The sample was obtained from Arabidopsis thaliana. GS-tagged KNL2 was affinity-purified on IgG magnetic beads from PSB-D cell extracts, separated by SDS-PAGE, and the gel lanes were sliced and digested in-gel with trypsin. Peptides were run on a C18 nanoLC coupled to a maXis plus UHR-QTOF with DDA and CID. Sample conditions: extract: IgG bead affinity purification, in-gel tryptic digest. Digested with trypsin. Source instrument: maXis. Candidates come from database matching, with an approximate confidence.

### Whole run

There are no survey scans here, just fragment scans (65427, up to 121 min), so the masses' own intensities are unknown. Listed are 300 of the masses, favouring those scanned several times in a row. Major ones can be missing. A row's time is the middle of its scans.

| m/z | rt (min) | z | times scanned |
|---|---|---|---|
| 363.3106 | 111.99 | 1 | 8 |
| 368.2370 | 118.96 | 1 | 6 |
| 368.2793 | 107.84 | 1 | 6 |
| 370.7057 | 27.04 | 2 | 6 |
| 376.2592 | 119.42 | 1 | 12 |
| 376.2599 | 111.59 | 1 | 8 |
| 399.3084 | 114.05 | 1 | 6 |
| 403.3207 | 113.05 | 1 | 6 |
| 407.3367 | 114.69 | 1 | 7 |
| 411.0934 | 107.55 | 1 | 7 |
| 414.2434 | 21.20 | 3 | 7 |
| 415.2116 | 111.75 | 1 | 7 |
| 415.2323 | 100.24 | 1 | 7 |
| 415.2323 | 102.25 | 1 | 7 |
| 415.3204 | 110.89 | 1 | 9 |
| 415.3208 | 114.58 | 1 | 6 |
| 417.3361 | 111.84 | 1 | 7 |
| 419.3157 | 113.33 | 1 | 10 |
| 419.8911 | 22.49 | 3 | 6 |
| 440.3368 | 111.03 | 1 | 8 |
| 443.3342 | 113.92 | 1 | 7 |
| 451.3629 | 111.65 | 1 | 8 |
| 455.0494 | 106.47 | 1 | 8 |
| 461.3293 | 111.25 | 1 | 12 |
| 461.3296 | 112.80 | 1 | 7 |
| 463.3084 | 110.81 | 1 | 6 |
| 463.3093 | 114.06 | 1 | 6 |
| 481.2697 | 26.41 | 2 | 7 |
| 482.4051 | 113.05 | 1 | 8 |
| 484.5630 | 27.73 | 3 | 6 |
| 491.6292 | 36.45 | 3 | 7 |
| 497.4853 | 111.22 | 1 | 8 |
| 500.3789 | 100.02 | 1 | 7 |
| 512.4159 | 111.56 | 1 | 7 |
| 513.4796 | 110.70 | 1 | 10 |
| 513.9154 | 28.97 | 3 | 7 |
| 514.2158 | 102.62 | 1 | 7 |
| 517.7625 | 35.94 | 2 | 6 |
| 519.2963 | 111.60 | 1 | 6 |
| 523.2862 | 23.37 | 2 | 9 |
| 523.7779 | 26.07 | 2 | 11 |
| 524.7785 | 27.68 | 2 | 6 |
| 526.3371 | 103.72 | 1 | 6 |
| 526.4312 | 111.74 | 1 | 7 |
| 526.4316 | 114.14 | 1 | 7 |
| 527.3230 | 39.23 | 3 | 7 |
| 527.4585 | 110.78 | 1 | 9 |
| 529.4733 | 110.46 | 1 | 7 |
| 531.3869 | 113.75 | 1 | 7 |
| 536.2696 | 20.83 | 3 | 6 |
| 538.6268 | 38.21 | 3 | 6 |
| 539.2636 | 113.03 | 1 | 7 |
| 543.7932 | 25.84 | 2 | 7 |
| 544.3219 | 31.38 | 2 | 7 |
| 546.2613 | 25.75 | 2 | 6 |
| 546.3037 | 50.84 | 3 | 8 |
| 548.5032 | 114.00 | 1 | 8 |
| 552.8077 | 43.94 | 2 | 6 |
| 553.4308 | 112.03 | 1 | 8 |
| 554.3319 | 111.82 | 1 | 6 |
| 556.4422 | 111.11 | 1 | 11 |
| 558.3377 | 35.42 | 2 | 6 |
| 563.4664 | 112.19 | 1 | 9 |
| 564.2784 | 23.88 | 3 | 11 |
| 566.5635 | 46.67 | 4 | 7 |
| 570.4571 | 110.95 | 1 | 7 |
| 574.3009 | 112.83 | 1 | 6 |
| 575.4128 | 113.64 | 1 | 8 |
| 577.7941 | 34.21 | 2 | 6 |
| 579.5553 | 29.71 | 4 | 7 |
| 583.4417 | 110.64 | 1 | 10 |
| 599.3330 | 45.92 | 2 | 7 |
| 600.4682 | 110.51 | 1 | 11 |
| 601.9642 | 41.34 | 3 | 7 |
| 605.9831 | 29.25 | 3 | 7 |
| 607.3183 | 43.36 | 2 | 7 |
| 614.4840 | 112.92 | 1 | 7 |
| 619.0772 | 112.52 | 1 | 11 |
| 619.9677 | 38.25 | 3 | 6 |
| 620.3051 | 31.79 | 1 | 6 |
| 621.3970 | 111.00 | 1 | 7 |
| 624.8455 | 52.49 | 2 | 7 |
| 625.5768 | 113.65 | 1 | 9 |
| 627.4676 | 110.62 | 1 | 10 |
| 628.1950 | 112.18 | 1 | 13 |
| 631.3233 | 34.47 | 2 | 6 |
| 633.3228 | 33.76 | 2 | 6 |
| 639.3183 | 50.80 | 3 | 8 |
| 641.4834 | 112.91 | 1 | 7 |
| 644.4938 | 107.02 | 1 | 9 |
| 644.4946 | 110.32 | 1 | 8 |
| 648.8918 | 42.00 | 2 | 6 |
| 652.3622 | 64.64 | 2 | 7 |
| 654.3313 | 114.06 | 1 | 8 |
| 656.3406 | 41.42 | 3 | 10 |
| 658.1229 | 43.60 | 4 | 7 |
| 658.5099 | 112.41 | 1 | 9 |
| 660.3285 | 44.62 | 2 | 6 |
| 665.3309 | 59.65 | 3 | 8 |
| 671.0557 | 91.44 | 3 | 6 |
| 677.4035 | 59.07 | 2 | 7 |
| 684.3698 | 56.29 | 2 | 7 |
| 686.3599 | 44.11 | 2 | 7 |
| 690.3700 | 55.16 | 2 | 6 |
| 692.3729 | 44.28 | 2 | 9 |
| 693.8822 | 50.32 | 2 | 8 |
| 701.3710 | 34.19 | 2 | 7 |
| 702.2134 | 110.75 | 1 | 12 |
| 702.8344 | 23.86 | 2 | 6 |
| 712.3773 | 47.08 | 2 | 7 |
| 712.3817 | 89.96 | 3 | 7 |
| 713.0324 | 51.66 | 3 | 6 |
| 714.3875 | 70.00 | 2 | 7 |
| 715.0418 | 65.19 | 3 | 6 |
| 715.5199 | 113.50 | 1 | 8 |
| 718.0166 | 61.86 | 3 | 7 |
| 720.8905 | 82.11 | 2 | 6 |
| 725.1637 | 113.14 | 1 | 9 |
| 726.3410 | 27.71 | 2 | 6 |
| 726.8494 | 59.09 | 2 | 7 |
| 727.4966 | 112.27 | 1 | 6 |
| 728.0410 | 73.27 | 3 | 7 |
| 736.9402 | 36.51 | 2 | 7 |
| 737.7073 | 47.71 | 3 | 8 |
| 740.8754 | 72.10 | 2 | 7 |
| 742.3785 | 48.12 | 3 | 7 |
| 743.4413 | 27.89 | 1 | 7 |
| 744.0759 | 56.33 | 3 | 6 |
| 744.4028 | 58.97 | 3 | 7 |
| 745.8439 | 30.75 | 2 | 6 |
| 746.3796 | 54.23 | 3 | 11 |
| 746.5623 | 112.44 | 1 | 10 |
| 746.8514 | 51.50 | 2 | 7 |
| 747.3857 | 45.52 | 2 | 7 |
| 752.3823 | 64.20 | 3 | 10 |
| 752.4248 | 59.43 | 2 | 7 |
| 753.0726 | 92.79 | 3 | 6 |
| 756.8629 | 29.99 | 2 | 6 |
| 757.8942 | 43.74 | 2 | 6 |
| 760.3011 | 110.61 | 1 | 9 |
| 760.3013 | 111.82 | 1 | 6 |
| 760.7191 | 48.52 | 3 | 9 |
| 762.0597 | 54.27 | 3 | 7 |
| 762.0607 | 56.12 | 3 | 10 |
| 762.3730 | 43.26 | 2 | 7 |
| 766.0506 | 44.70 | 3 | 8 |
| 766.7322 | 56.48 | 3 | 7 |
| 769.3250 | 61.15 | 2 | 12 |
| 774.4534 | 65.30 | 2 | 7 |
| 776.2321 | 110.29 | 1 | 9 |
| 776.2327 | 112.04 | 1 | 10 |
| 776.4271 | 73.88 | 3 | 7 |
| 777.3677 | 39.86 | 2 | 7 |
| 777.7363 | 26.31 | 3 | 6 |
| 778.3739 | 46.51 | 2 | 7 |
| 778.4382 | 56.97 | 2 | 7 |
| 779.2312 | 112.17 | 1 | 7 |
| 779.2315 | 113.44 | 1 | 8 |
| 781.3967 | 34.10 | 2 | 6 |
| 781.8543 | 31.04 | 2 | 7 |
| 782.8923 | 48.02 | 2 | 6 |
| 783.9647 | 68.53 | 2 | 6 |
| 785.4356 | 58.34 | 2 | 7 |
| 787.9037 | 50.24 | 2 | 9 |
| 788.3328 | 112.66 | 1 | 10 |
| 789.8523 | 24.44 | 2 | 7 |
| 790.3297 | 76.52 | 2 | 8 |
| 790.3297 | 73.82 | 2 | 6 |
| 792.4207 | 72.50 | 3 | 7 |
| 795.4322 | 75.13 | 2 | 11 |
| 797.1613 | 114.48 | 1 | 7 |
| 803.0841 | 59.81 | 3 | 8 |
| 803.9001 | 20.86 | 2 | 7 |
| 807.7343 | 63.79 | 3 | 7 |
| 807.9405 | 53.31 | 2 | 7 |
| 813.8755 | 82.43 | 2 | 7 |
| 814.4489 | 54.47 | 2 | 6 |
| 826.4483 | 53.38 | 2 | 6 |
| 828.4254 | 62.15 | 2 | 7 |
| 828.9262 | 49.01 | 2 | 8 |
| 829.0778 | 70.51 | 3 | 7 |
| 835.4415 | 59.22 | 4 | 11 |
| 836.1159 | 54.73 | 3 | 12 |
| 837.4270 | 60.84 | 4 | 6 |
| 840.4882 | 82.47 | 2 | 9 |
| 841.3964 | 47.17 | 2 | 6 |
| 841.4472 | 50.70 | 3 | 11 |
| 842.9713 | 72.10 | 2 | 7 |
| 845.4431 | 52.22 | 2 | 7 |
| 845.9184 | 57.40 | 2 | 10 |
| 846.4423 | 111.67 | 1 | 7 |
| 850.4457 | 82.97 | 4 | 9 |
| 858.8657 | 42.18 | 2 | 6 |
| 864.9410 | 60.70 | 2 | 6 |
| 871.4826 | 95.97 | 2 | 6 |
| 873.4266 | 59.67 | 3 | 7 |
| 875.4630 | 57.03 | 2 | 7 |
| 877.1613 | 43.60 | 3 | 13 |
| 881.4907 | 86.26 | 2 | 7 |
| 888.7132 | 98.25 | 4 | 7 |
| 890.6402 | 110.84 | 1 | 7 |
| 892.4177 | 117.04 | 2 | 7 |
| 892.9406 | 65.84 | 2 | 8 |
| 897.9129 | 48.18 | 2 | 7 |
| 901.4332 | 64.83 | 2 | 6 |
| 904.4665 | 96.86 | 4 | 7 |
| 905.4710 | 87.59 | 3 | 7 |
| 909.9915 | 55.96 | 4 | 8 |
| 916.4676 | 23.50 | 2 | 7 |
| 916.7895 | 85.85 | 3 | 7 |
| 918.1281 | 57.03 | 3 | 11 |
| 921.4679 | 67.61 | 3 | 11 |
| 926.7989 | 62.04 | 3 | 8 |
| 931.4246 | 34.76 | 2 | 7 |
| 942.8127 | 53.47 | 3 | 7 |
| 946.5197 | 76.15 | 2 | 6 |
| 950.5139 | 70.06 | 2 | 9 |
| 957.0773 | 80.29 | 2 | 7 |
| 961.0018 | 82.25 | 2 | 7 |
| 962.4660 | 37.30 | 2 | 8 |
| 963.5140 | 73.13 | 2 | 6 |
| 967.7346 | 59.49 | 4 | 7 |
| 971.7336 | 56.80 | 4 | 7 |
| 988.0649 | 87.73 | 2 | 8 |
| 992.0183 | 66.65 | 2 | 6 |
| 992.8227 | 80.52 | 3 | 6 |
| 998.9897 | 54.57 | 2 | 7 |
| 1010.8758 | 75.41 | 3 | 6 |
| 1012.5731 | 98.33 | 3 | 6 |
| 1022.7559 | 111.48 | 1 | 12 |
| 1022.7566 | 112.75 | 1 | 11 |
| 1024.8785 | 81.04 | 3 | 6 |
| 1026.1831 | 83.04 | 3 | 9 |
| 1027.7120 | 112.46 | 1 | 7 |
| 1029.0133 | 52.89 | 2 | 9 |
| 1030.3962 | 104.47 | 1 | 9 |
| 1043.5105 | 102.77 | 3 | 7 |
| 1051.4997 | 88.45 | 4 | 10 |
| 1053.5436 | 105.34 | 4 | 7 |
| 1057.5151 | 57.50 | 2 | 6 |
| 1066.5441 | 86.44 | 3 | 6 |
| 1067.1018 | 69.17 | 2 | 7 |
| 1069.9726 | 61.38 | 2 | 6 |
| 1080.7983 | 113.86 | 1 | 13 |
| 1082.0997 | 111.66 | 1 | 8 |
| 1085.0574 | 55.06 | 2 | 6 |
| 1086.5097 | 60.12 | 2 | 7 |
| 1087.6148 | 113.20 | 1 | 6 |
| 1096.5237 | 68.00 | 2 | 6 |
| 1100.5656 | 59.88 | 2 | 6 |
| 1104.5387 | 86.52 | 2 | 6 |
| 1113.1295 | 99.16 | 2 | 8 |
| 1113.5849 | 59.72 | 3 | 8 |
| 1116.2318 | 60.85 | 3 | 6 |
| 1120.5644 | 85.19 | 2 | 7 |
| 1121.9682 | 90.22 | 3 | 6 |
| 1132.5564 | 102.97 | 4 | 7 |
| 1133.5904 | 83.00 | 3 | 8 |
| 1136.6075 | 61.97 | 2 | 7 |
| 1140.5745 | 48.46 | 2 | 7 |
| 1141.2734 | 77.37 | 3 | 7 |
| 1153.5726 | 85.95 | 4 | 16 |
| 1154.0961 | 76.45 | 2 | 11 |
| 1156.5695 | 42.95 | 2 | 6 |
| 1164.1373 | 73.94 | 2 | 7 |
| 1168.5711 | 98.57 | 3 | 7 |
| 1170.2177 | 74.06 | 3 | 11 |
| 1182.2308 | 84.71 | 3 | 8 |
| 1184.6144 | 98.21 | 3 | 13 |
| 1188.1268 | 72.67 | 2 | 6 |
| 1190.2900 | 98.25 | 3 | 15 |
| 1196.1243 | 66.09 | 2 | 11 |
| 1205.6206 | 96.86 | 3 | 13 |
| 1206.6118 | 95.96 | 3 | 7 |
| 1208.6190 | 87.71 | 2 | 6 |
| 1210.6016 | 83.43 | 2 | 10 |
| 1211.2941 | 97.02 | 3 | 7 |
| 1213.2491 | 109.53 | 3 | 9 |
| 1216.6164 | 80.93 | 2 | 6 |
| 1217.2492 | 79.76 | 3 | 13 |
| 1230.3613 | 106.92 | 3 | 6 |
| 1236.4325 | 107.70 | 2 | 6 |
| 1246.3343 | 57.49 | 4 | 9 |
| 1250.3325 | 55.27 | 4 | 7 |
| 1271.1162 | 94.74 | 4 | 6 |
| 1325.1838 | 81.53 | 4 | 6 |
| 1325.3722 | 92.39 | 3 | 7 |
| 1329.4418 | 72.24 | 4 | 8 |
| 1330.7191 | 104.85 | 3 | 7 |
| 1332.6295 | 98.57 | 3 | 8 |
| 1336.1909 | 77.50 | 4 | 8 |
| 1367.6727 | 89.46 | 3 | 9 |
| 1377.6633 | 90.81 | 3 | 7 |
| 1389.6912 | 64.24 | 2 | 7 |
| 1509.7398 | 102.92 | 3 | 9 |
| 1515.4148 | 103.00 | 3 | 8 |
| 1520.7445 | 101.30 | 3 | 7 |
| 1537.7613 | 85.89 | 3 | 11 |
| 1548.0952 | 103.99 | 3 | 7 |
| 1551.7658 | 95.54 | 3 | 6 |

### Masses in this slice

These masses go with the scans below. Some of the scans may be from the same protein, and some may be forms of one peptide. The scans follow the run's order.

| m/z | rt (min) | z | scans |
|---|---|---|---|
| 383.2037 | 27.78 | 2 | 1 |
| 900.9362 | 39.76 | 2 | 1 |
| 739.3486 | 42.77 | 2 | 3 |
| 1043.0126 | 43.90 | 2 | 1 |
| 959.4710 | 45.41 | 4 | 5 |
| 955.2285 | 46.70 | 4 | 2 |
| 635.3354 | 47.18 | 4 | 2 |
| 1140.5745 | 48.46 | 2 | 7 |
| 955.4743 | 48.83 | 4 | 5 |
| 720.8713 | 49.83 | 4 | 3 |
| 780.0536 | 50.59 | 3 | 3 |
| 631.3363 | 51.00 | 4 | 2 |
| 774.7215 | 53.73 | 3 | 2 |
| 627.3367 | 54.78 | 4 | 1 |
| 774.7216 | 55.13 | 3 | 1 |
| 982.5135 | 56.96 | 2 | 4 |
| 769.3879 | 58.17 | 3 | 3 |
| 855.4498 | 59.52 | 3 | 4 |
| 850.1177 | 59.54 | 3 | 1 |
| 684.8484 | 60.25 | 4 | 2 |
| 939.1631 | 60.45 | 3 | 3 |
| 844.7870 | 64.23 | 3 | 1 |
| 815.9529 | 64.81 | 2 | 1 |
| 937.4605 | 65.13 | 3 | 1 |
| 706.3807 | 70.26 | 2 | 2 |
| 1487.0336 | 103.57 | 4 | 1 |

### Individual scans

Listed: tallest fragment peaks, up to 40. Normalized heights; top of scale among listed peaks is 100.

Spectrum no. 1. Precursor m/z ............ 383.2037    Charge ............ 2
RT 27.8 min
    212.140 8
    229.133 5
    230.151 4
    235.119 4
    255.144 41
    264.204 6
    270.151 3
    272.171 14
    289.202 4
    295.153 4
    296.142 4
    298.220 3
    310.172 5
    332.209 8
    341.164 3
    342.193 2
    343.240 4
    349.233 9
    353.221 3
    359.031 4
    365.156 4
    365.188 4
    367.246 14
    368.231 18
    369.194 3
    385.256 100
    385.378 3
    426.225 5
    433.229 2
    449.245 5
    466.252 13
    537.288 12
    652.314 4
Ion assignments: 369.194 y3, 466.252 y4, 537.288 y5, 652.314 y6, 296.142 b6++, 295.153 y2-NH3
Matches:
#1 IDAPGHR (confidence 0.85)
From: Elongation factor 1-alpha 1 (A1, P0DH99)

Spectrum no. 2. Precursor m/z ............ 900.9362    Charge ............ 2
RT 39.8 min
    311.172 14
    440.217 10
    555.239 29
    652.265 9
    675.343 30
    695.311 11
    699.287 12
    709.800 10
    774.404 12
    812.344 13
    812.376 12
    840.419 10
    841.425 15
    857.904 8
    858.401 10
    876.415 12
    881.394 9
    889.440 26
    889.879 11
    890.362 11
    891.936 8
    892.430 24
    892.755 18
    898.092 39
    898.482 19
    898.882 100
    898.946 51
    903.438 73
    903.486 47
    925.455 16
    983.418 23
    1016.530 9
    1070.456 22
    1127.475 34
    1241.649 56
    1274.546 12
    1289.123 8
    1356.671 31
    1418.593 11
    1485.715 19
Ion assignments: 699.287 y6, 812.376 y7, 925.455 y8, 876.415 b9, 858.401 b9-H2O, 891.936 parent-H2O++, 892.430 parent-NH3++
Matches:
#1 GAANFTSQVIIM[+15.9949]NHPGQ (confidence 0.60)
From: Elongation factor 1-alpha 1 (A1, P0DH99), if the peptide is right

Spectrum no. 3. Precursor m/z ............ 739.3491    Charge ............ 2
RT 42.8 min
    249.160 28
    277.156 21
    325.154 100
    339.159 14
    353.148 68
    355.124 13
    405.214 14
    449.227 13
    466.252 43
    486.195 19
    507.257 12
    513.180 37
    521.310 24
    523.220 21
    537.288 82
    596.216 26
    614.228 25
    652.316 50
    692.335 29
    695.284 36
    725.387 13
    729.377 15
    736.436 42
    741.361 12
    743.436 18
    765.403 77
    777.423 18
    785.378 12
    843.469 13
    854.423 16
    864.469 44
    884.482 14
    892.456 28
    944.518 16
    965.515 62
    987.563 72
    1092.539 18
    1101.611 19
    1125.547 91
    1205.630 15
Against scan 1, the neutral mass is about 712.29 Da heavier. The peaks in common include that scan's y4, y5 and y6.
Ion assignments: 466.252 y4, 537.288 y5, 652.316 y6, 765.403 y7, 864.469 y8, 965.515 y9, 1125.547 y10, 353.148 b2, 513.180 b3, 614.228 b4, 449.227 y4-NH3, 596.216 b4-H2O, 695.284 b5-H2O, 325.154 a2
Matches:
#1 [+26.0157]-YYC[+57.0215]TVIDAPGHR (confidence 0.90)
From: Elongation factor 1-alpha 1 (A1, P0DH99)

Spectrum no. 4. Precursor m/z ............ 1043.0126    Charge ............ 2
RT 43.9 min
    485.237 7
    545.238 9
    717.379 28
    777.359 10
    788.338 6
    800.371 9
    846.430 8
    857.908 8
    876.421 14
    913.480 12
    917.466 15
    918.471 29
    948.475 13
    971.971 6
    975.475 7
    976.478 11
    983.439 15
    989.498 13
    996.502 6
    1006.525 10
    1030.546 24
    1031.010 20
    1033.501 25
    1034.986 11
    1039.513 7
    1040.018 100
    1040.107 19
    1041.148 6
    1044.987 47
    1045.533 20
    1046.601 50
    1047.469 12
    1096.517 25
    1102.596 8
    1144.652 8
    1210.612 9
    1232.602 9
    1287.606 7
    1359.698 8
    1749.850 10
Ion assignments: 983.439 y9, 1096.517 y10, 777.359 b8, 876.421 b9, 989.498 b10, 1102.596 b11, 948.475 b18++, 545.238 b6-NH3, 1232.602 b12-NH3
Matches:
#1 GAANFTSQVIIM[+15.9949]NHPGQIGN (confidence 0.85)
From: Elongation factor 1-alpha 1 (A1, P0DH99)

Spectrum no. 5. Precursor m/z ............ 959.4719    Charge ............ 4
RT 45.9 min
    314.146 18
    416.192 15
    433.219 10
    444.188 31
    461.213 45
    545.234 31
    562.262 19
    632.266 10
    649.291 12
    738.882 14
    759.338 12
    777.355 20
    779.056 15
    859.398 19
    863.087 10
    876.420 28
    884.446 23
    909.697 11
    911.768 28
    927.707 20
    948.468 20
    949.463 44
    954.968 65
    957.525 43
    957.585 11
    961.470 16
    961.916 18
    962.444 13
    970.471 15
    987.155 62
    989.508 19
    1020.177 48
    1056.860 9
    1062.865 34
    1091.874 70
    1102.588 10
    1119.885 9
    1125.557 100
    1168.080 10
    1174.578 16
Against scan 4, this peptide measures about 1749.85 Da heavier. Recurring here: scan 4's b8, b9, b10, b11 and b18++.
Ion assignments: 738.882 y13++, 884.446 y16++, 970.471 y18++, 1168.080 y22++, 779.056 y22+++, 911.768 y25+++, 949.463 y26+++, 987.155 y27+++, 1020.177 y28+++, 1062.865 y29+++, 1091.874 y30+++, 1125.557 y31+++, 1174.578 y32+++, 909.697 y33++++, 314.146 b4, 461.213 b5, 562.262 b6, 649.291 b7, 777.355 b8, 876.420 b9, 989.508 b10, 1102.588 b11, 948.468 b18++, 961.470 y18-H2O++, 444.188 b5-NH3, 545.234 b6-NH3, 632.266 b7-NH3, 759.338 b8-H2O, 859.398 b9-NH3, 433.219 a5, 954.968 parent-H2O++++
Matches:
#1 GAANFTSQVIIM[+15.9949]NHPGQIGN[+0.9840]GYAPVLDC[+57.0215]HTSHIAVK (confidence 0.85)
From: Elongation factor 1-alpha 1 (A1, P0DH99)

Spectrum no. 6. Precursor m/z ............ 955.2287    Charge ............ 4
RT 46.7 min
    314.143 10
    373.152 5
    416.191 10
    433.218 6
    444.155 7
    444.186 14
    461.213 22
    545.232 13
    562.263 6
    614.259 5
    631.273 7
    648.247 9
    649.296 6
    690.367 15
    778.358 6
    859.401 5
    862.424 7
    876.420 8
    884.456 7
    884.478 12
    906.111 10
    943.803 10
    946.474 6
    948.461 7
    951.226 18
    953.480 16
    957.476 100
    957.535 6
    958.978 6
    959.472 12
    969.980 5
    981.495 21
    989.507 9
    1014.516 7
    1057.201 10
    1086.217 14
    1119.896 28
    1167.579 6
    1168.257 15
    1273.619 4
Against scan 5, the neutral mass is about 16.97 Da lighter. Recurring here: scan 5's b4, b5, b6, b7, b9, b10 and y16++. Shifted by that mass, divided by the ion's charge: scan 5's y25+++ to 906.111, y26+++ to 943.803, y27+++ to 981.495, y28+++ to 1014.516, y29+++ to 1057.201.
Ion assignments: 1167.579 y10, 690.367 y12++, 884.456 y16++, 969.980 y18++, 862.424 y24+++, 906.111 y25+++, 943.803 y26+++, 981.495 y27+++, 1014.516 y28+++, 1057.201 y29+++, 1086.217 y30+++, 1119.896 y31+++, 314.143 b4, 461.213 b5, 562.263 b6, 649.296 b7, 876.420 b9, 989.507 b10, 444.186 b5-NH3, 545.232 b6-NH3, 631.273 b7-H2O, 859.401 b9-NH3, 433.218 a5
Matches:
#1 GAANFTSQVIIMNHPGQIGNGYAPVLDC[+57.0215]HTSHIAVK (confidence 0.90)
From: Elongation factor 1-alpha 1 (A1, P0DH99)

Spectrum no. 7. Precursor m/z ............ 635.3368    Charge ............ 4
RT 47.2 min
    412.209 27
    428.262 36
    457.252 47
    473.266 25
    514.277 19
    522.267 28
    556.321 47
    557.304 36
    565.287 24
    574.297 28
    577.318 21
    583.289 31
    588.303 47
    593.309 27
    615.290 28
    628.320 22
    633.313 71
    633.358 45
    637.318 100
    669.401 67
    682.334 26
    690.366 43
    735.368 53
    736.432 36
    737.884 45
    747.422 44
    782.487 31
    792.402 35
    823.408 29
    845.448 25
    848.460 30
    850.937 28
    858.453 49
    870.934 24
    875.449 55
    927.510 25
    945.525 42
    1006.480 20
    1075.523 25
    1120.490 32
Ion assignments: 577.318 y5, 747.422 y7, 945.525 y9, 473.266 y9++, 927.510 y9-H2O
Matches:
#1 VETGM[+15.9949]IKPGM[+15.9949]VVTFAPTGLTTEVK (confidence 0.60)
From: Elongation factor 1-alpha 1 (A1, P0DH99), if the peptide is right

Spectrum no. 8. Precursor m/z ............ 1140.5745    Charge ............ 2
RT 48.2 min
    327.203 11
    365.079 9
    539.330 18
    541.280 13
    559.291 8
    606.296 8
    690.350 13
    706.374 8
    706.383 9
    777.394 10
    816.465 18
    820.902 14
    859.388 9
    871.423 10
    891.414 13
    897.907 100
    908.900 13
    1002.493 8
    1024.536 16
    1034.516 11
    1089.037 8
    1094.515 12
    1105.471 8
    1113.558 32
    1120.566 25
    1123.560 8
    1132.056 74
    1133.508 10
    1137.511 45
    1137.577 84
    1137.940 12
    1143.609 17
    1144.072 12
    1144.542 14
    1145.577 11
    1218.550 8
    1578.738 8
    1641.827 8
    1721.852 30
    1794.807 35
Ion assignments: 539.330 y5, 1721.852 y15, 1024.536 y18++, 559.291 b5, 1578.738 b14, 871.423 b15++, 541.280 b5-H2O, 1132.056 parent-NH3++, 327.203 internal PTK
Matches:
#1 MTPTKPMVVETFSEYPPLGR (confidence 0.60)
From: Elongation factor 1-alpha 1 (A1, P0DH99), if the peptide is right

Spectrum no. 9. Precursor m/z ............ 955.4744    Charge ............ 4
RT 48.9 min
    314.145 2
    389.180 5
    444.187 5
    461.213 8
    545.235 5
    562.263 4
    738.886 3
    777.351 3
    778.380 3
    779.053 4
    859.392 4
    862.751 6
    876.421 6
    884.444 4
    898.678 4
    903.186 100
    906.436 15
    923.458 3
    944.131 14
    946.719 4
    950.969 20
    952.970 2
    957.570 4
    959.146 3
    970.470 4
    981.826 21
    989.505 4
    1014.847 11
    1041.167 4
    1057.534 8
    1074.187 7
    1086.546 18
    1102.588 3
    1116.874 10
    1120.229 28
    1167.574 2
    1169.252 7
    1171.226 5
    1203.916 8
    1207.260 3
Relative to scan 6, this peptide measures about 0.98 Da heavier. Recurring here: scan 6's b4, b5, b6, b9, b10 and y16++. Moved by the same mass, divided by the ion's charge: that scan's y18++ to 970.470, y24+++ to 862.751, y25+++ to 906.436, y26+++ to 944.131, y27+++ to 981.826.
Ion assignments: 738.886 y13++, 884.444 y16++, 970.470 y18++, 779.053 y22+++, 862.751 y24+++, 906.436 y25+++, 944.131 y26+++, 981.826 y27+++, 1014.847 y28+++, 1057.534 y29+++, 1086.546 y30+++, 1120.229 y31+++, 1169.252 y32+++, 1207.260 y33+++, 923.458 y34++++, 314.145 b4, 461.213 b5, 562.263 b6, 777.351 b8, 876.421 b9, 989.505 b10, 1102.588 b11, 444.187 b5-NH3, 545.235 b6-NH3, 859.392 b9-NH3, 950.969 parent-H2O++++, 389.180 internal GYAP
Matches:
#1 GAANFTSQVIIMNHPGQIGN[+0.9840]GYAPVLDC[+57.0215]HTSHIAVK (confidence 0.85)
From: Elongation factor 1-alpha 1 (A1, P0DH99)

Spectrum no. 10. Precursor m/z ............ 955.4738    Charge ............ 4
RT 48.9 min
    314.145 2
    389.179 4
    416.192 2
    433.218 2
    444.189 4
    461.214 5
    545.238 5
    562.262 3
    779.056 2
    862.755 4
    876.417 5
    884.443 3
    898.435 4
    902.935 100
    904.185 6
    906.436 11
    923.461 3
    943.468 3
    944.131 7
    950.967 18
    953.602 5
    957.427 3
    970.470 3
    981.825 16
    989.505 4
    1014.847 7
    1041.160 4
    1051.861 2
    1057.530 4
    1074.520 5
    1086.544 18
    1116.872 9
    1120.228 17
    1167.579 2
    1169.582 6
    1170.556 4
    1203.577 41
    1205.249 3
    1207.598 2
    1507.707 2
Same precursor as scan 9 and at about the same time. Recurring here: that scan's y25+++, y26+++, y27+++, y28+++, y29+++, y30+++, y31+++ and y34++++.
Ion assignments: 884.443 y16++, 970.470 y18++, 779.056 y22+++, 862.755 y24+++, 906.436 y25+++, 944.131 y26+++, 981.825 y27+++, 1014.847 y28+++, 1057.530 y29+++, 1086.544 y30+++, 1120.228 y31+++, 923.461 y34++++, 314.145 b4, 461.214 b5, 562.262 b6, 876.417 b9, 989.505 b10, 444.189 b5-NH3, 545.238 b6-NH3, 433.218 a5, 950.967 parent-H2O++++
Matches:
#1 GAANFTSQVIIMNHPGQIGN[+0.9840]GYAPVLDC[+57.0215]HTSHIAVK (confidence 0.80)
#2 GAANFTSQVIIMN[+0.9840]HPGQIGNGYAPVLDC[+57.0215]HTSHIAVK (confidence 0.05)
Positional isomers that this scan does not fully resolve.
From: Elongation factor 1-alpha 1 (A1, P0DH99)

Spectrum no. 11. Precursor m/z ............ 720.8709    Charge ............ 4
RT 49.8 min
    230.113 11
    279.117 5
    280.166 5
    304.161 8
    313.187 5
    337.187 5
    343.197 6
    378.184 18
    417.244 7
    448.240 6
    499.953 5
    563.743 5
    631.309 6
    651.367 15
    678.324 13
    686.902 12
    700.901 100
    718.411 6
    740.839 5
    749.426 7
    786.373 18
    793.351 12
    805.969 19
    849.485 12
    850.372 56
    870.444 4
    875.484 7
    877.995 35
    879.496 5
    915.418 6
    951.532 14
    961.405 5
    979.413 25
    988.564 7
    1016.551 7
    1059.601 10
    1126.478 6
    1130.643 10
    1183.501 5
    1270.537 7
Ion assignments: 304.161 y2, 417.244 y3, 678.324 y5, 793.351 y6, 850.372 y7, 979.413 y8, 1126.478 y9, 563.743 y9++, 1183.501 y10, 1270.537 y11, 740.839 y13++, 651.367 b11++, 700.901 b12++, 749.426 b13++, 499.953 b13+++, 805.969 b14++, 849.485 b15++, 877.995 b16++, 951.532 b17++, 786.373 y7-CH4SO, 915.418 y8-CH4SO, 961.405 y8-H2O, 631.309 internal PISGFE
Matches:
#1 KVGYNPDK[+42.0470]IPFVPISGFEGDNM[+15.9949]IER (confidence 0.45)
#2 K[+42.0470]VGYNPDKIPFVPISGFEGDNM[+15.9949]IER (confidence 0.40)
Positional isomers that this scan does not fully resolve.
From: Elongation factor 1-alpha 1 (A1, P0DH99), if the peptide is right

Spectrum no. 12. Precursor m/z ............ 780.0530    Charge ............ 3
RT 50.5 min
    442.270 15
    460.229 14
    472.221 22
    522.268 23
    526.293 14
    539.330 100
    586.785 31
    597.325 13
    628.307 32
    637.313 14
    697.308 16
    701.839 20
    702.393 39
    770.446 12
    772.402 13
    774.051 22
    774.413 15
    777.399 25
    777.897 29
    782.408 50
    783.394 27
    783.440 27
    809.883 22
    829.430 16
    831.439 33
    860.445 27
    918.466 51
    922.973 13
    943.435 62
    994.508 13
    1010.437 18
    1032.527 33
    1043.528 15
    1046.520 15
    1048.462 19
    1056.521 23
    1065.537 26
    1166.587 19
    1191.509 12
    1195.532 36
Ion assignments: 539.330 y5, 702.393 y6, 831.439 y7, 918.466 y8, 1065.537 y9, 1166.587 y10, 1032.527 y18++, 1043.528 b9, 522.268 b9++, 586.785 b10++, 637.313 b11++, 628.307 b11-H2O++, 701.839 b12-H2O++, 809.883 b14-H2O++, 774.051 parent-H2O+++
Matches:
#1 [+42.0106]-MTPTKPM[+15.9949]VVETFSEYPPLGR (confidence 0.30)
From: Elongation factor 1-alpha 1 (A1, P0DH99), if the peptide is right

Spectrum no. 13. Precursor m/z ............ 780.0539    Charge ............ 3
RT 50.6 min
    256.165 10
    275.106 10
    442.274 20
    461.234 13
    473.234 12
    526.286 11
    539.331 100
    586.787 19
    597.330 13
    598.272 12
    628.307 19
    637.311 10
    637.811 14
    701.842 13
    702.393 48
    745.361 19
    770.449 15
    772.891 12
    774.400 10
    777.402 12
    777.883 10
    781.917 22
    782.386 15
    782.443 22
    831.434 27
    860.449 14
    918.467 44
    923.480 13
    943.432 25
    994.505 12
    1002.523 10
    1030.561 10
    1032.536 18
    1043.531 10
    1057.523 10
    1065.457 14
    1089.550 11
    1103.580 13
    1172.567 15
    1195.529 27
Ion assignments: 442.274 y4, 539.331 y5, 702.393 y6, 831.434 y7, 918.467 y8, 275.106 b2, 1043.531 b9, 1172.567 b10, 586.787 b10++, 637.311 b11++, 628.307 b11-H2O++, 701.842 b12-H2O++, 745.361 b13-H2O++, 637.811 b11++ 13C
Matches:
#1 [+42.0106]-MTPTKPM[+15.9949]VVETFSEYPPLGR (confidence 0.35)
From: Elongation factor 1-alpha 1 (A1, P0DH99), if the peptide is right

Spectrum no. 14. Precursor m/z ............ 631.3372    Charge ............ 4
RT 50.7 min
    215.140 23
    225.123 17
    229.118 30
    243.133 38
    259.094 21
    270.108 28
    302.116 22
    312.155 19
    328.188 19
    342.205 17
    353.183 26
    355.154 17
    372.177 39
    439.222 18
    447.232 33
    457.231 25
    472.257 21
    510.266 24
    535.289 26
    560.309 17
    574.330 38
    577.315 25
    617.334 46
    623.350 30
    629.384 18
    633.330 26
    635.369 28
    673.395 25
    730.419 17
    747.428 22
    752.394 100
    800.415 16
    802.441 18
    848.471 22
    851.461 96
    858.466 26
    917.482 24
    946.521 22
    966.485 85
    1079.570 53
Ion assignments: 577.315 y5, 747.428 y7, 848.471 y8, 946.521 y18++, 229.118 b2, 312.155 b3-H2O
Matches:
#1 VETGMIKPGM[+15.9949]VVTFAPTGLTTEVK (confidence 0.50)
#2 VETGM[+15.9949]IKPGMVVTFAPTGLTTEVK (confidence 0.10)
Positional isomers that this scan does not fully resolve.
From: Elongation factor 1-alpha 1 (A1, P0DH99), if the peptide is right

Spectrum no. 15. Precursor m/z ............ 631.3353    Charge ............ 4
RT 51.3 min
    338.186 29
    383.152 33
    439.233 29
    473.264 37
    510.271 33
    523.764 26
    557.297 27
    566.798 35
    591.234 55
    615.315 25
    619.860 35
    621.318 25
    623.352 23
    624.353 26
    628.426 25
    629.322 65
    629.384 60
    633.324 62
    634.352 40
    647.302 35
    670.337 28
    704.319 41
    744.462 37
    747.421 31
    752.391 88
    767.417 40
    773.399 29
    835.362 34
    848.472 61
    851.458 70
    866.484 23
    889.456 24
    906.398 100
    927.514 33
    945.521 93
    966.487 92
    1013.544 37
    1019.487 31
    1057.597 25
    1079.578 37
Ion assignments: 747.421 y7, 848.472 y8, 945.521 y9, 473.264 y9++, 647.302 b6, 927.514 y9-H2O, 621.318 b12-NH3++
Matches:
#1 VETGM[+15.9949]IKPGMVVTFAPTGLTTEVK (confidence 0.45)
#2 VETGMIKPGM[+15.9949]VVTFAPTGLTTEVK (confidence 0.15)
Positional isomers that this scan does not fully resolve.
From: Elongation factor 1-alpha 1 (A1, P0DH99), if the peptide is right

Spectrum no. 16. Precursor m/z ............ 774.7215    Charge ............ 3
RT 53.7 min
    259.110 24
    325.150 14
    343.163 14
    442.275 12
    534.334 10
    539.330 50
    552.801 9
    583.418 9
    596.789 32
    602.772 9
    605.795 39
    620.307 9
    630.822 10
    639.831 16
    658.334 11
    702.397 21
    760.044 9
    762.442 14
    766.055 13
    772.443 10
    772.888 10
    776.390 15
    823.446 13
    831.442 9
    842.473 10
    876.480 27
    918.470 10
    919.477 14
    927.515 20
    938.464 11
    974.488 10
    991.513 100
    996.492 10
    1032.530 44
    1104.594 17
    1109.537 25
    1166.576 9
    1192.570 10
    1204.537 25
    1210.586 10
Ion assignments: 442.275 y4, 539.330 y5, 702.397 y6, 831.442 y7, 918.470 y8, 1166.576 y10, 1032.530 y18++, 259.110 b2, 620.307 b11-H2O++
Matches:
#1 [+26.0157]-MTPTKPM[+15.9949]VVETFSEYPPLGR (confidence 0.40)
From: Elongation factor 1-alpha 1 (A1, P0DH99), if the peptide is right

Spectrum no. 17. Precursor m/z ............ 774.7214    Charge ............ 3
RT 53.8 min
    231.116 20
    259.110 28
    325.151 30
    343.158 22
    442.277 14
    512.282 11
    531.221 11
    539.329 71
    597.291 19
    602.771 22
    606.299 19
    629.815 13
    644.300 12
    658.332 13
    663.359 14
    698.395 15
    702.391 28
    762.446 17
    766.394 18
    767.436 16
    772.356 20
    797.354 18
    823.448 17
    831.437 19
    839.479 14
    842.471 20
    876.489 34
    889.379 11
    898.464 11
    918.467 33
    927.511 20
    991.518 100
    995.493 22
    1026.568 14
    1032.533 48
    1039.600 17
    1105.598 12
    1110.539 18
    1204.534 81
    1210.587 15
Ion assignments: 442.277 y4, 539.329 y5, 702.391 y6, 831.437 y7, 918.467 y8, 1032.533 y18++, 259.110 b2, 231.116 a2
Matches:
#1 [+26.0157]-MTPTKPM[+15.9949]VVETFSEYPPLGR (confidence 0.40)
From: Elongation factor 1-alpha 1 (A1, P0DH99), if the peptide is right

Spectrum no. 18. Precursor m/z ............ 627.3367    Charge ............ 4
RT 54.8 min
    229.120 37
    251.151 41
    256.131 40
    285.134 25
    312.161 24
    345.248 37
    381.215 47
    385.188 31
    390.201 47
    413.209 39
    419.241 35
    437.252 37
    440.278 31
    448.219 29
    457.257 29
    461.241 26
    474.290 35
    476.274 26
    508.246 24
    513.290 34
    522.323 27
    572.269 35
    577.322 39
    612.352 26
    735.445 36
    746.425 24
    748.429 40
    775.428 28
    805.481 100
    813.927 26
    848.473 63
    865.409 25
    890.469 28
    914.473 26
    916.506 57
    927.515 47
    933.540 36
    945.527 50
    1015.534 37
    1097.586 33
Ion assignments: 476.274 y4, 577.322 y5, 848.473 y8, 945.527 y9, 229.120 b2, 927.515 y9-H2O
Matches:
#1 VETGMIKPGMVVTFAPTGLTTEVK (confidence 0.60)
From: Elongation factor 1-alpha 1 (A1, P0DH99), if the peptide is right

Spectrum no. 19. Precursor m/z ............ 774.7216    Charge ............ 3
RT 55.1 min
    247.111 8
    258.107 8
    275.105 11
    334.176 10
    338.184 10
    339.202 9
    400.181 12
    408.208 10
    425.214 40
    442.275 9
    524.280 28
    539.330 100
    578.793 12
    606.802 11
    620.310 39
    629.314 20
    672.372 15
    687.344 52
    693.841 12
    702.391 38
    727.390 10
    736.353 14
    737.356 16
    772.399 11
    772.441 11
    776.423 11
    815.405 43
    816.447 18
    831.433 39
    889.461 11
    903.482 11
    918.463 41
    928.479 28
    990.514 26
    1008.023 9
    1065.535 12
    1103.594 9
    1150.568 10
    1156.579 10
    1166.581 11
Ion assignments: 442.275 y4, 539.330 y5, 702.391 y6, 831.433 y7, 918.463 y8, 1065.535 y9, 1166.581 y10, 275.105 b2, 1156.579 b10, 578.793 b10++, 629.314 b11++, 620.310 b11-H2O++, 693.841 b12-H2O++, 737.356 b13-H2O++, 247.111 a2
Matches:
#1 [+42.0106]-MTPTKPMVVETFSEYPPLGR (confidence 0.35)
From: Elongation factor 1-alpha 1 (A1, P0DH99), if the peptide is right

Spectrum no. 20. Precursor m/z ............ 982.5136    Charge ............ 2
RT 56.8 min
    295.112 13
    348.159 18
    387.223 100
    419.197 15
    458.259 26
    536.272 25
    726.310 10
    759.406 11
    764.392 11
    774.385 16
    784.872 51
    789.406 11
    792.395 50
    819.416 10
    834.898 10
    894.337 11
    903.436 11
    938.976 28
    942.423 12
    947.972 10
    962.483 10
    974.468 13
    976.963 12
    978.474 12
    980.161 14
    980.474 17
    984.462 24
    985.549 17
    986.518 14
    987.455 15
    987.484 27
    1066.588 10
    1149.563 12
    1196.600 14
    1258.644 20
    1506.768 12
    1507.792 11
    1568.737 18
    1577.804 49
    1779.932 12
Ion assignments: 387.223 y4, 458.259 y5, 759.406 b7, 1258.644 b12, 1506.768 b14, 1577.804 b15, 789.406 b15++
Matches:
#1 VETGMIKPGM[+15.9949]VVTFAPTGL (confidence 0.60)
From: Elongation factor 1-alpha 1 (A1, P0DH99), if the peptide is right

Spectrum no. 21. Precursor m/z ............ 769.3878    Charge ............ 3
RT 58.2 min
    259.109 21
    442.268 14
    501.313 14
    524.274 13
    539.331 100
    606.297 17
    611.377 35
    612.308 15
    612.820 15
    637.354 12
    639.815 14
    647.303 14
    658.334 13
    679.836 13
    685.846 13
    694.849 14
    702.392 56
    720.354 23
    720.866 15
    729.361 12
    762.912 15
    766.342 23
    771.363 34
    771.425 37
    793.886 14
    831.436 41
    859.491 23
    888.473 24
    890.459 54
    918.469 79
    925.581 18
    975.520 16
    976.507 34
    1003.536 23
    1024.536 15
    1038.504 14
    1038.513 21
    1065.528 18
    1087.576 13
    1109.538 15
Ion assignments: 539.331 y5, 702.392 y6, 831.436 y7, 918.469 y8, 1065.528 y9, 1024.536 y18++, 259.109 b2, 694.849 b12++, 524.274 y9-H2O++, 612.308 b11-H2O++, 685.846 b12-H2O++, 729.361 b13-H2O++, 793.886 b14-H2O++
Matches:
#1 [+26.0157]-MTPTKPMVVETFSEYPPLGR (confidence 0.35)
From: Elongation factor 1-alpha 1 (A1, P0DH99), if the peptide is right

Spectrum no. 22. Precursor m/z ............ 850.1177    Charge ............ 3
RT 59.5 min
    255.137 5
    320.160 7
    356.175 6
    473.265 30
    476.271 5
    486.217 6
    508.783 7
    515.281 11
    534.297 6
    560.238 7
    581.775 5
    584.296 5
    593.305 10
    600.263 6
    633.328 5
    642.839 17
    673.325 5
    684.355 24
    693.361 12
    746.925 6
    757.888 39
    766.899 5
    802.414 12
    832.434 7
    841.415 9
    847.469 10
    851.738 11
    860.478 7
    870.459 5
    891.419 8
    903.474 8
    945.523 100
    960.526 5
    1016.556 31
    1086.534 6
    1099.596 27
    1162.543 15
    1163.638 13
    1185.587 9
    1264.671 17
Ion assignments: 476.271 y4, 945.523 y9, 473.265 y9++, 1016.556 y10, 508.783 y10++, 1163.638 y11, 1264.671 y12, 255.137 b2, 356.175 b3, 560.238 b5, 673.325 b6, 1086.534 b10, 1185.587 b11, 593.305 b11++, 642.839 b12++, 693.361 b13++, 766.899 b14++, 802.414 b15++, 584.296 b11-H2O++, 684.355 b13-H2O++, 757.888 b14-H2O++, 320.160 internal TFA
Matches:
#1 [+26.0157]-VETGM[+15.9949]IKPGMVVTFAPTGLTTEVK (confidence 0.30)
From: Elongation factor 1-alpha 1 (A1, P0DH99), if the peptide is right

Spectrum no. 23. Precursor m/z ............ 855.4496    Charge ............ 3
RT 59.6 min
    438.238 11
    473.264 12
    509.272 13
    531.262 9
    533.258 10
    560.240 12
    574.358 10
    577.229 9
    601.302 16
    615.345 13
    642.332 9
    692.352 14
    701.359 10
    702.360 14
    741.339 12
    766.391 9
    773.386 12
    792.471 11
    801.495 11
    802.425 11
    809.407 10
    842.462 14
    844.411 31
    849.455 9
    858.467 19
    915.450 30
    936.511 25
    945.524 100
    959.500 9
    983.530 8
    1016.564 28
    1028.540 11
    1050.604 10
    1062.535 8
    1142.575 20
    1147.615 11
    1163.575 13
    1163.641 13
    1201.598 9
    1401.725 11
Ion assignments: 945.524 y9, 473.264 y9++, 1016.564 y10, 1163.641 y11, 1147.615 y22++, 560.240 b5, 1201.598 b11, 601.302 b11++, 1401.725 b13, 701.359 b13++, 642.332 b12-NH3++, 692.352 b13-H2O++, 766.391 b14-NH3++, 849.455 parent-H2O+++
Matches:
#1 [+42.0106]-VETGMIKPGM[+15.9949]VVTFAPTGLTTEVK (confidence 0.35)
From: Elongation factor 1-alpha 1 (A1, P0DH99), if the peptide is right

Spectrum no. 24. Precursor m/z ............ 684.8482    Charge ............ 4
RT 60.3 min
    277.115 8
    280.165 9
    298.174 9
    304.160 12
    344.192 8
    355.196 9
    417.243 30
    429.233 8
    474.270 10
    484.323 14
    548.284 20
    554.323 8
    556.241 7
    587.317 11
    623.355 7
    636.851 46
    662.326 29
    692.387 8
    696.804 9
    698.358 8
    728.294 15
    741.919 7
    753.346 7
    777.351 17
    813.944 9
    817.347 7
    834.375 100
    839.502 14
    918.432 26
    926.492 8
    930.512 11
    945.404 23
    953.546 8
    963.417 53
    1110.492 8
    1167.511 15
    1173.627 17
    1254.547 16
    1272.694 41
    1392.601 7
Ion assignments: 304.160 y2, 417.243 y3, 548.284 y4, 662.326 y5, 777.351 y6, 834.375 y7, 963.417 y8, 1110.492 y9, 1167.511 y10, 1254.547 y11, 1173.627 b10, 587.317 b10++, 1272.694 b11, 636.851 b11++, 741.919 b13++, 813.944 b15++, 817.347 y7-NH3, 945.404 y8-H2O, 277.115 internal FE, 280.165 internal PIS-H2O, 298.174 internal PIS, 355.196 internal PISG
Matches:
#1 VGYNPDK[+42.0470]IPFVPISGFEGDNMIER (confidence 0.75)
From: Elongation factor 1-alpha 1 (A1, P0DH99), if the peptide is right

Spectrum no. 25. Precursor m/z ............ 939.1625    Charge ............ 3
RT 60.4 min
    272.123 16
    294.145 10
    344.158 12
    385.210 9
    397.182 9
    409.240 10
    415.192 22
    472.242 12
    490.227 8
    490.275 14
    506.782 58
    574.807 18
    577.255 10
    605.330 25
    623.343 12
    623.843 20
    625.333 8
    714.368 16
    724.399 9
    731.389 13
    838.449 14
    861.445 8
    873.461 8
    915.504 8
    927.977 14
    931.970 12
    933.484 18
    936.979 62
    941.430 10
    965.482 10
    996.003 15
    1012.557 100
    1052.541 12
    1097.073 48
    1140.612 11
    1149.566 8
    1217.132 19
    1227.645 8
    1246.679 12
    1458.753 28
Ion assignments: 490.275 y4, 915.504 y8, 1012.557 y9, 506.782 y9++, 1140.612 y10, 1227.645 y11, 1097.073 y20++, 623.343 b6, 294.145 b3-H2O, 605.330 b6-H2O, 933.484 parent-NH3+++, 344.158 internal TNQ
Matches:
#1 [+42.0106]-ATPPTLPVTNQQAVQSQPPINTPAFR (confidence 0.60)
From: PRA1 family protein B1 (PRA1B1, Q9LYN0), if the peptide is right

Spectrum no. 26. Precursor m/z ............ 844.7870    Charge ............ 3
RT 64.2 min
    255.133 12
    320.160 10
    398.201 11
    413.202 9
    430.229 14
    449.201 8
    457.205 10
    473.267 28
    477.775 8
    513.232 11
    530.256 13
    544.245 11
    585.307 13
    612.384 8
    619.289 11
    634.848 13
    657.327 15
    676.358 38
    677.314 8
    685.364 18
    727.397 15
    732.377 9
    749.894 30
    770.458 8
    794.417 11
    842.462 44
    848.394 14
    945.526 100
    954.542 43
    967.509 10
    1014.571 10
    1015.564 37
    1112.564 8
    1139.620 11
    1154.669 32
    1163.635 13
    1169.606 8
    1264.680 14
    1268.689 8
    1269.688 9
Ion assignments: 945.526 y9, 473.267 y9++, 1163.635 y11, 1264.680 y12, 1139.620 y22++, 255.133 b2, 413.202 b4, 544.245 b5, 657.327 b6, 1169.606 b11, 585.307 b11++, 1268.689 b12, 634.848 b12++, 685.364 b13++, 794.417 b15++, 676.358 b13-H2O++, 749.894 b14-H2O++, 320.160 internal TFA, 1269.688 b12 13C
Matches:
#1 [+26.0157]-VETGMIKPGMVVTFAPTGLTTEVK (confidence 0.35)
From: Elongation factor 1-alpha 1 (A1, P0DH99), if the peptide is right

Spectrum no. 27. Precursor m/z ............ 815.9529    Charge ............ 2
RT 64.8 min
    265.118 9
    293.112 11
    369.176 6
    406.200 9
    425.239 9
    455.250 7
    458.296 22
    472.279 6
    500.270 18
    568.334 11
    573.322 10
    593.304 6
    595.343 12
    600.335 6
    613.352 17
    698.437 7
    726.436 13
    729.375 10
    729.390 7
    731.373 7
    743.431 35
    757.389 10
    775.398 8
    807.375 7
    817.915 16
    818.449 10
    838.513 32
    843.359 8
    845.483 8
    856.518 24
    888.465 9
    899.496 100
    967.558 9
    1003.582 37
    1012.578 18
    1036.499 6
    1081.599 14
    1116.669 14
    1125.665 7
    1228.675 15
Ion assignments: 458.296 y4, 573.322 y5, 743.431 y7, 856.518 y8, 1003.582 y9, 1116.669 y10, 775.398 b7, 838.513 y8-H2O, 369.176 b4-H2O, 757.389 b7-H2O, 425.239 internal VDPL
Matches:
#1 LGTDQLFIAVDPLTK (confidence 0.90)
From: Translation initiation factor eIF2B subunit epsilon (AXX17_At2g31540, A0A178W1Q6)

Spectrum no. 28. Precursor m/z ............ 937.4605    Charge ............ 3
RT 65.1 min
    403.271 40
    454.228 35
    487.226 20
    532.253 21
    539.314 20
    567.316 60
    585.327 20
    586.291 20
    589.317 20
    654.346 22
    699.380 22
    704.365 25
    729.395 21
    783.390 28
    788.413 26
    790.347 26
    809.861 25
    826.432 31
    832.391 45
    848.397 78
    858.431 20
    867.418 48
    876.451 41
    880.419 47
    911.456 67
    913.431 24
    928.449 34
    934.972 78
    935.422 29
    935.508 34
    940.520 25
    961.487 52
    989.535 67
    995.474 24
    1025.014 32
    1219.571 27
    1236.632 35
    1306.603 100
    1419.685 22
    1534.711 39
Ion assignments: none
Matches: none found

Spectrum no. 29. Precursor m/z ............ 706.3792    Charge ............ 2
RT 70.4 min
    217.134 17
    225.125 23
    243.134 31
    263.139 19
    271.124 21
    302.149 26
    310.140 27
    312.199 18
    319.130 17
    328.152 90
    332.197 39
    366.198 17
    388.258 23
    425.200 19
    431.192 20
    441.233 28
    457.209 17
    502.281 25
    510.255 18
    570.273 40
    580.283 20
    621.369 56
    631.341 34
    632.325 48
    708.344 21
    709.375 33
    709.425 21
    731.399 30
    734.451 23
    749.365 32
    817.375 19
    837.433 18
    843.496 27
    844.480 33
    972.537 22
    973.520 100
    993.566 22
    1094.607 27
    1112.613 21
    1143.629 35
Ion assignments: none
Matches: no confident match

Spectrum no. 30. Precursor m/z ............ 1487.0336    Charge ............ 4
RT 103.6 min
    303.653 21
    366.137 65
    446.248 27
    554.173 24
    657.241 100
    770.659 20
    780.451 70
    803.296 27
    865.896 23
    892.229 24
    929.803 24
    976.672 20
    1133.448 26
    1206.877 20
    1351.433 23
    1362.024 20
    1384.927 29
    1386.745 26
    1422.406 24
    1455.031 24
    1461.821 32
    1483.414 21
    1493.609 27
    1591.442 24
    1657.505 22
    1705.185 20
Ion assignments: none
Matches: unidentified

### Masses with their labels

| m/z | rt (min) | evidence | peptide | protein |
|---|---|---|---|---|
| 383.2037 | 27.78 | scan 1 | IDAPGHR | A1 |
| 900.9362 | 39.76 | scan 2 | GAANFTSQVIIM[+15.9949]NHPGQ (uncertain) | A1, if the peptide is right |
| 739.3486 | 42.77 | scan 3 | [+26.0157]-YYC[+57.0215]TVIDAPGHR | A1 |
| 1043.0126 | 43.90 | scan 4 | GAANFTSQVIIM[+15.9949]NHPGQIGN | A1 |
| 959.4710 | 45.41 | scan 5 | GAANFTSQVIIM[+15.9949]NHPGQIGN[+0.9840]GYAPVLDC[+57.0215]HTSHIAVK | A1 |
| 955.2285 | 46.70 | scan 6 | GAANFTSQVIIMNHPGQIGNGYAPVLDC[+57.0215]HTSHIAVK | A1 |
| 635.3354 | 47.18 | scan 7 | VETGM[+15.9949]IKPGM[+15.9949]VVTFAPTGLTTEVK (uncertain) | A1, if the peptide is right |
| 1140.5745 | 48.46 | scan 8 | MTPTKPMVVETFSEYPPLGR (uncertain) | A1, if the peptide is right |
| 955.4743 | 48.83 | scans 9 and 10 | GAANFTSQVIIMNHPGQIGN[+0.9840]GYAPVLDC[+57.0215]HTSHIAVK | A1 |
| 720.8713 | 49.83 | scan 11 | KVGYNPDK[+42.0470]IPFVPISGFEGDNM[+15.9949]IER (only a guess) | A1, if the peptide is right |
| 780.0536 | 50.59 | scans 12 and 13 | [+42.0106]-MTPTKPM[+15.9949]VVETFSEYPPLGR (only a guess) | A1, if the peptide is right |
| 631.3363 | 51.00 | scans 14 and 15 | VETGMIKPGM[+15.9949]VVTFAPTGLTTEVK (only a guess) | A1, if the peptide is right |
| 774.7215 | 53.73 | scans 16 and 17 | [+26.0157]-MTPTKPM[+15.9949]VVETFSEYPPLGR (only a guess) | A1, if the peptide is right |
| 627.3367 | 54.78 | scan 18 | VETGMIKPGMVVTFAPTGLTTEVK (uncertain) | A1, if the peptide is right |
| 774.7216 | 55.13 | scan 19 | [+42.0106]-MTPTKPMVVETFSEYPPLGR (only a guess) | A1, if the peptide is right |
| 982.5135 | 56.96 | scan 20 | VETGMIKPGM[+15.9949]VVTFAPTGL (uncertain) | A1, if the peptide is right |
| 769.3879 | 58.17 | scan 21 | [+26.0157]-MTPTKPMVVETFSEYPPLGR (only a guess) | A1, if the peptide is right |
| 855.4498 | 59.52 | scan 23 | [+42.0106]-VETGMIKPGM[+15.9949]VVTFAPTGLTTEVK (only a guess) | A1, if the peptide is right |
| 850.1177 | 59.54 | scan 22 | [+26.0157]-VETGM[+15.9949]IKPGMVVTFAPTGLTTEVK (only a guess) | A1, if the peptide is right |
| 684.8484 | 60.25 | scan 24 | VGYNPDK[+42.0470]IPFVPISGFEGDNMIER (uncertain) | A1, if the peptide is right |
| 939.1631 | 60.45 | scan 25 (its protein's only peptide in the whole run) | [+42.0106]-ATPPTLPVTNQQAVQSQPPINTPAFR (uncertain) | PRA1B1, if the peptide is right (rests on one peptide) |
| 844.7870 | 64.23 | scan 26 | [+26.0157]-VETGMIKPGMVVTFAPTGLTTEVK (only a guess) | A1, if the peptide is right |
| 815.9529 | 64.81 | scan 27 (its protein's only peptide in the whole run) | LGTDQLFIAVDPLTK | Translation initiation factor eIF2B subunit epsilon (A0A178W1Q6) (rests on one peptide) |
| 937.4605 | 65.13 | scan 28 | not assigned | - |
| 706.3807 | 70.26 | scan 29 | not assigned | - |
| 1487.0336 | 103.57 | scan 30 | not assigned | - |

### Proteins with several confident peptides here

- Scans 1, 3, 4, 5, 6, 9 and 10: 4 peptides of Elongation factor 1-alpha 1 (A1, P0DH99). These scans cover residues 85-96 and 324-359 of its 449 residues. Scans 2, 7, 8, 11, 12, 13, 14, 15, 16, 17, 18, 19, 20, 21, 22, 23, 24 and 26 may belong here too.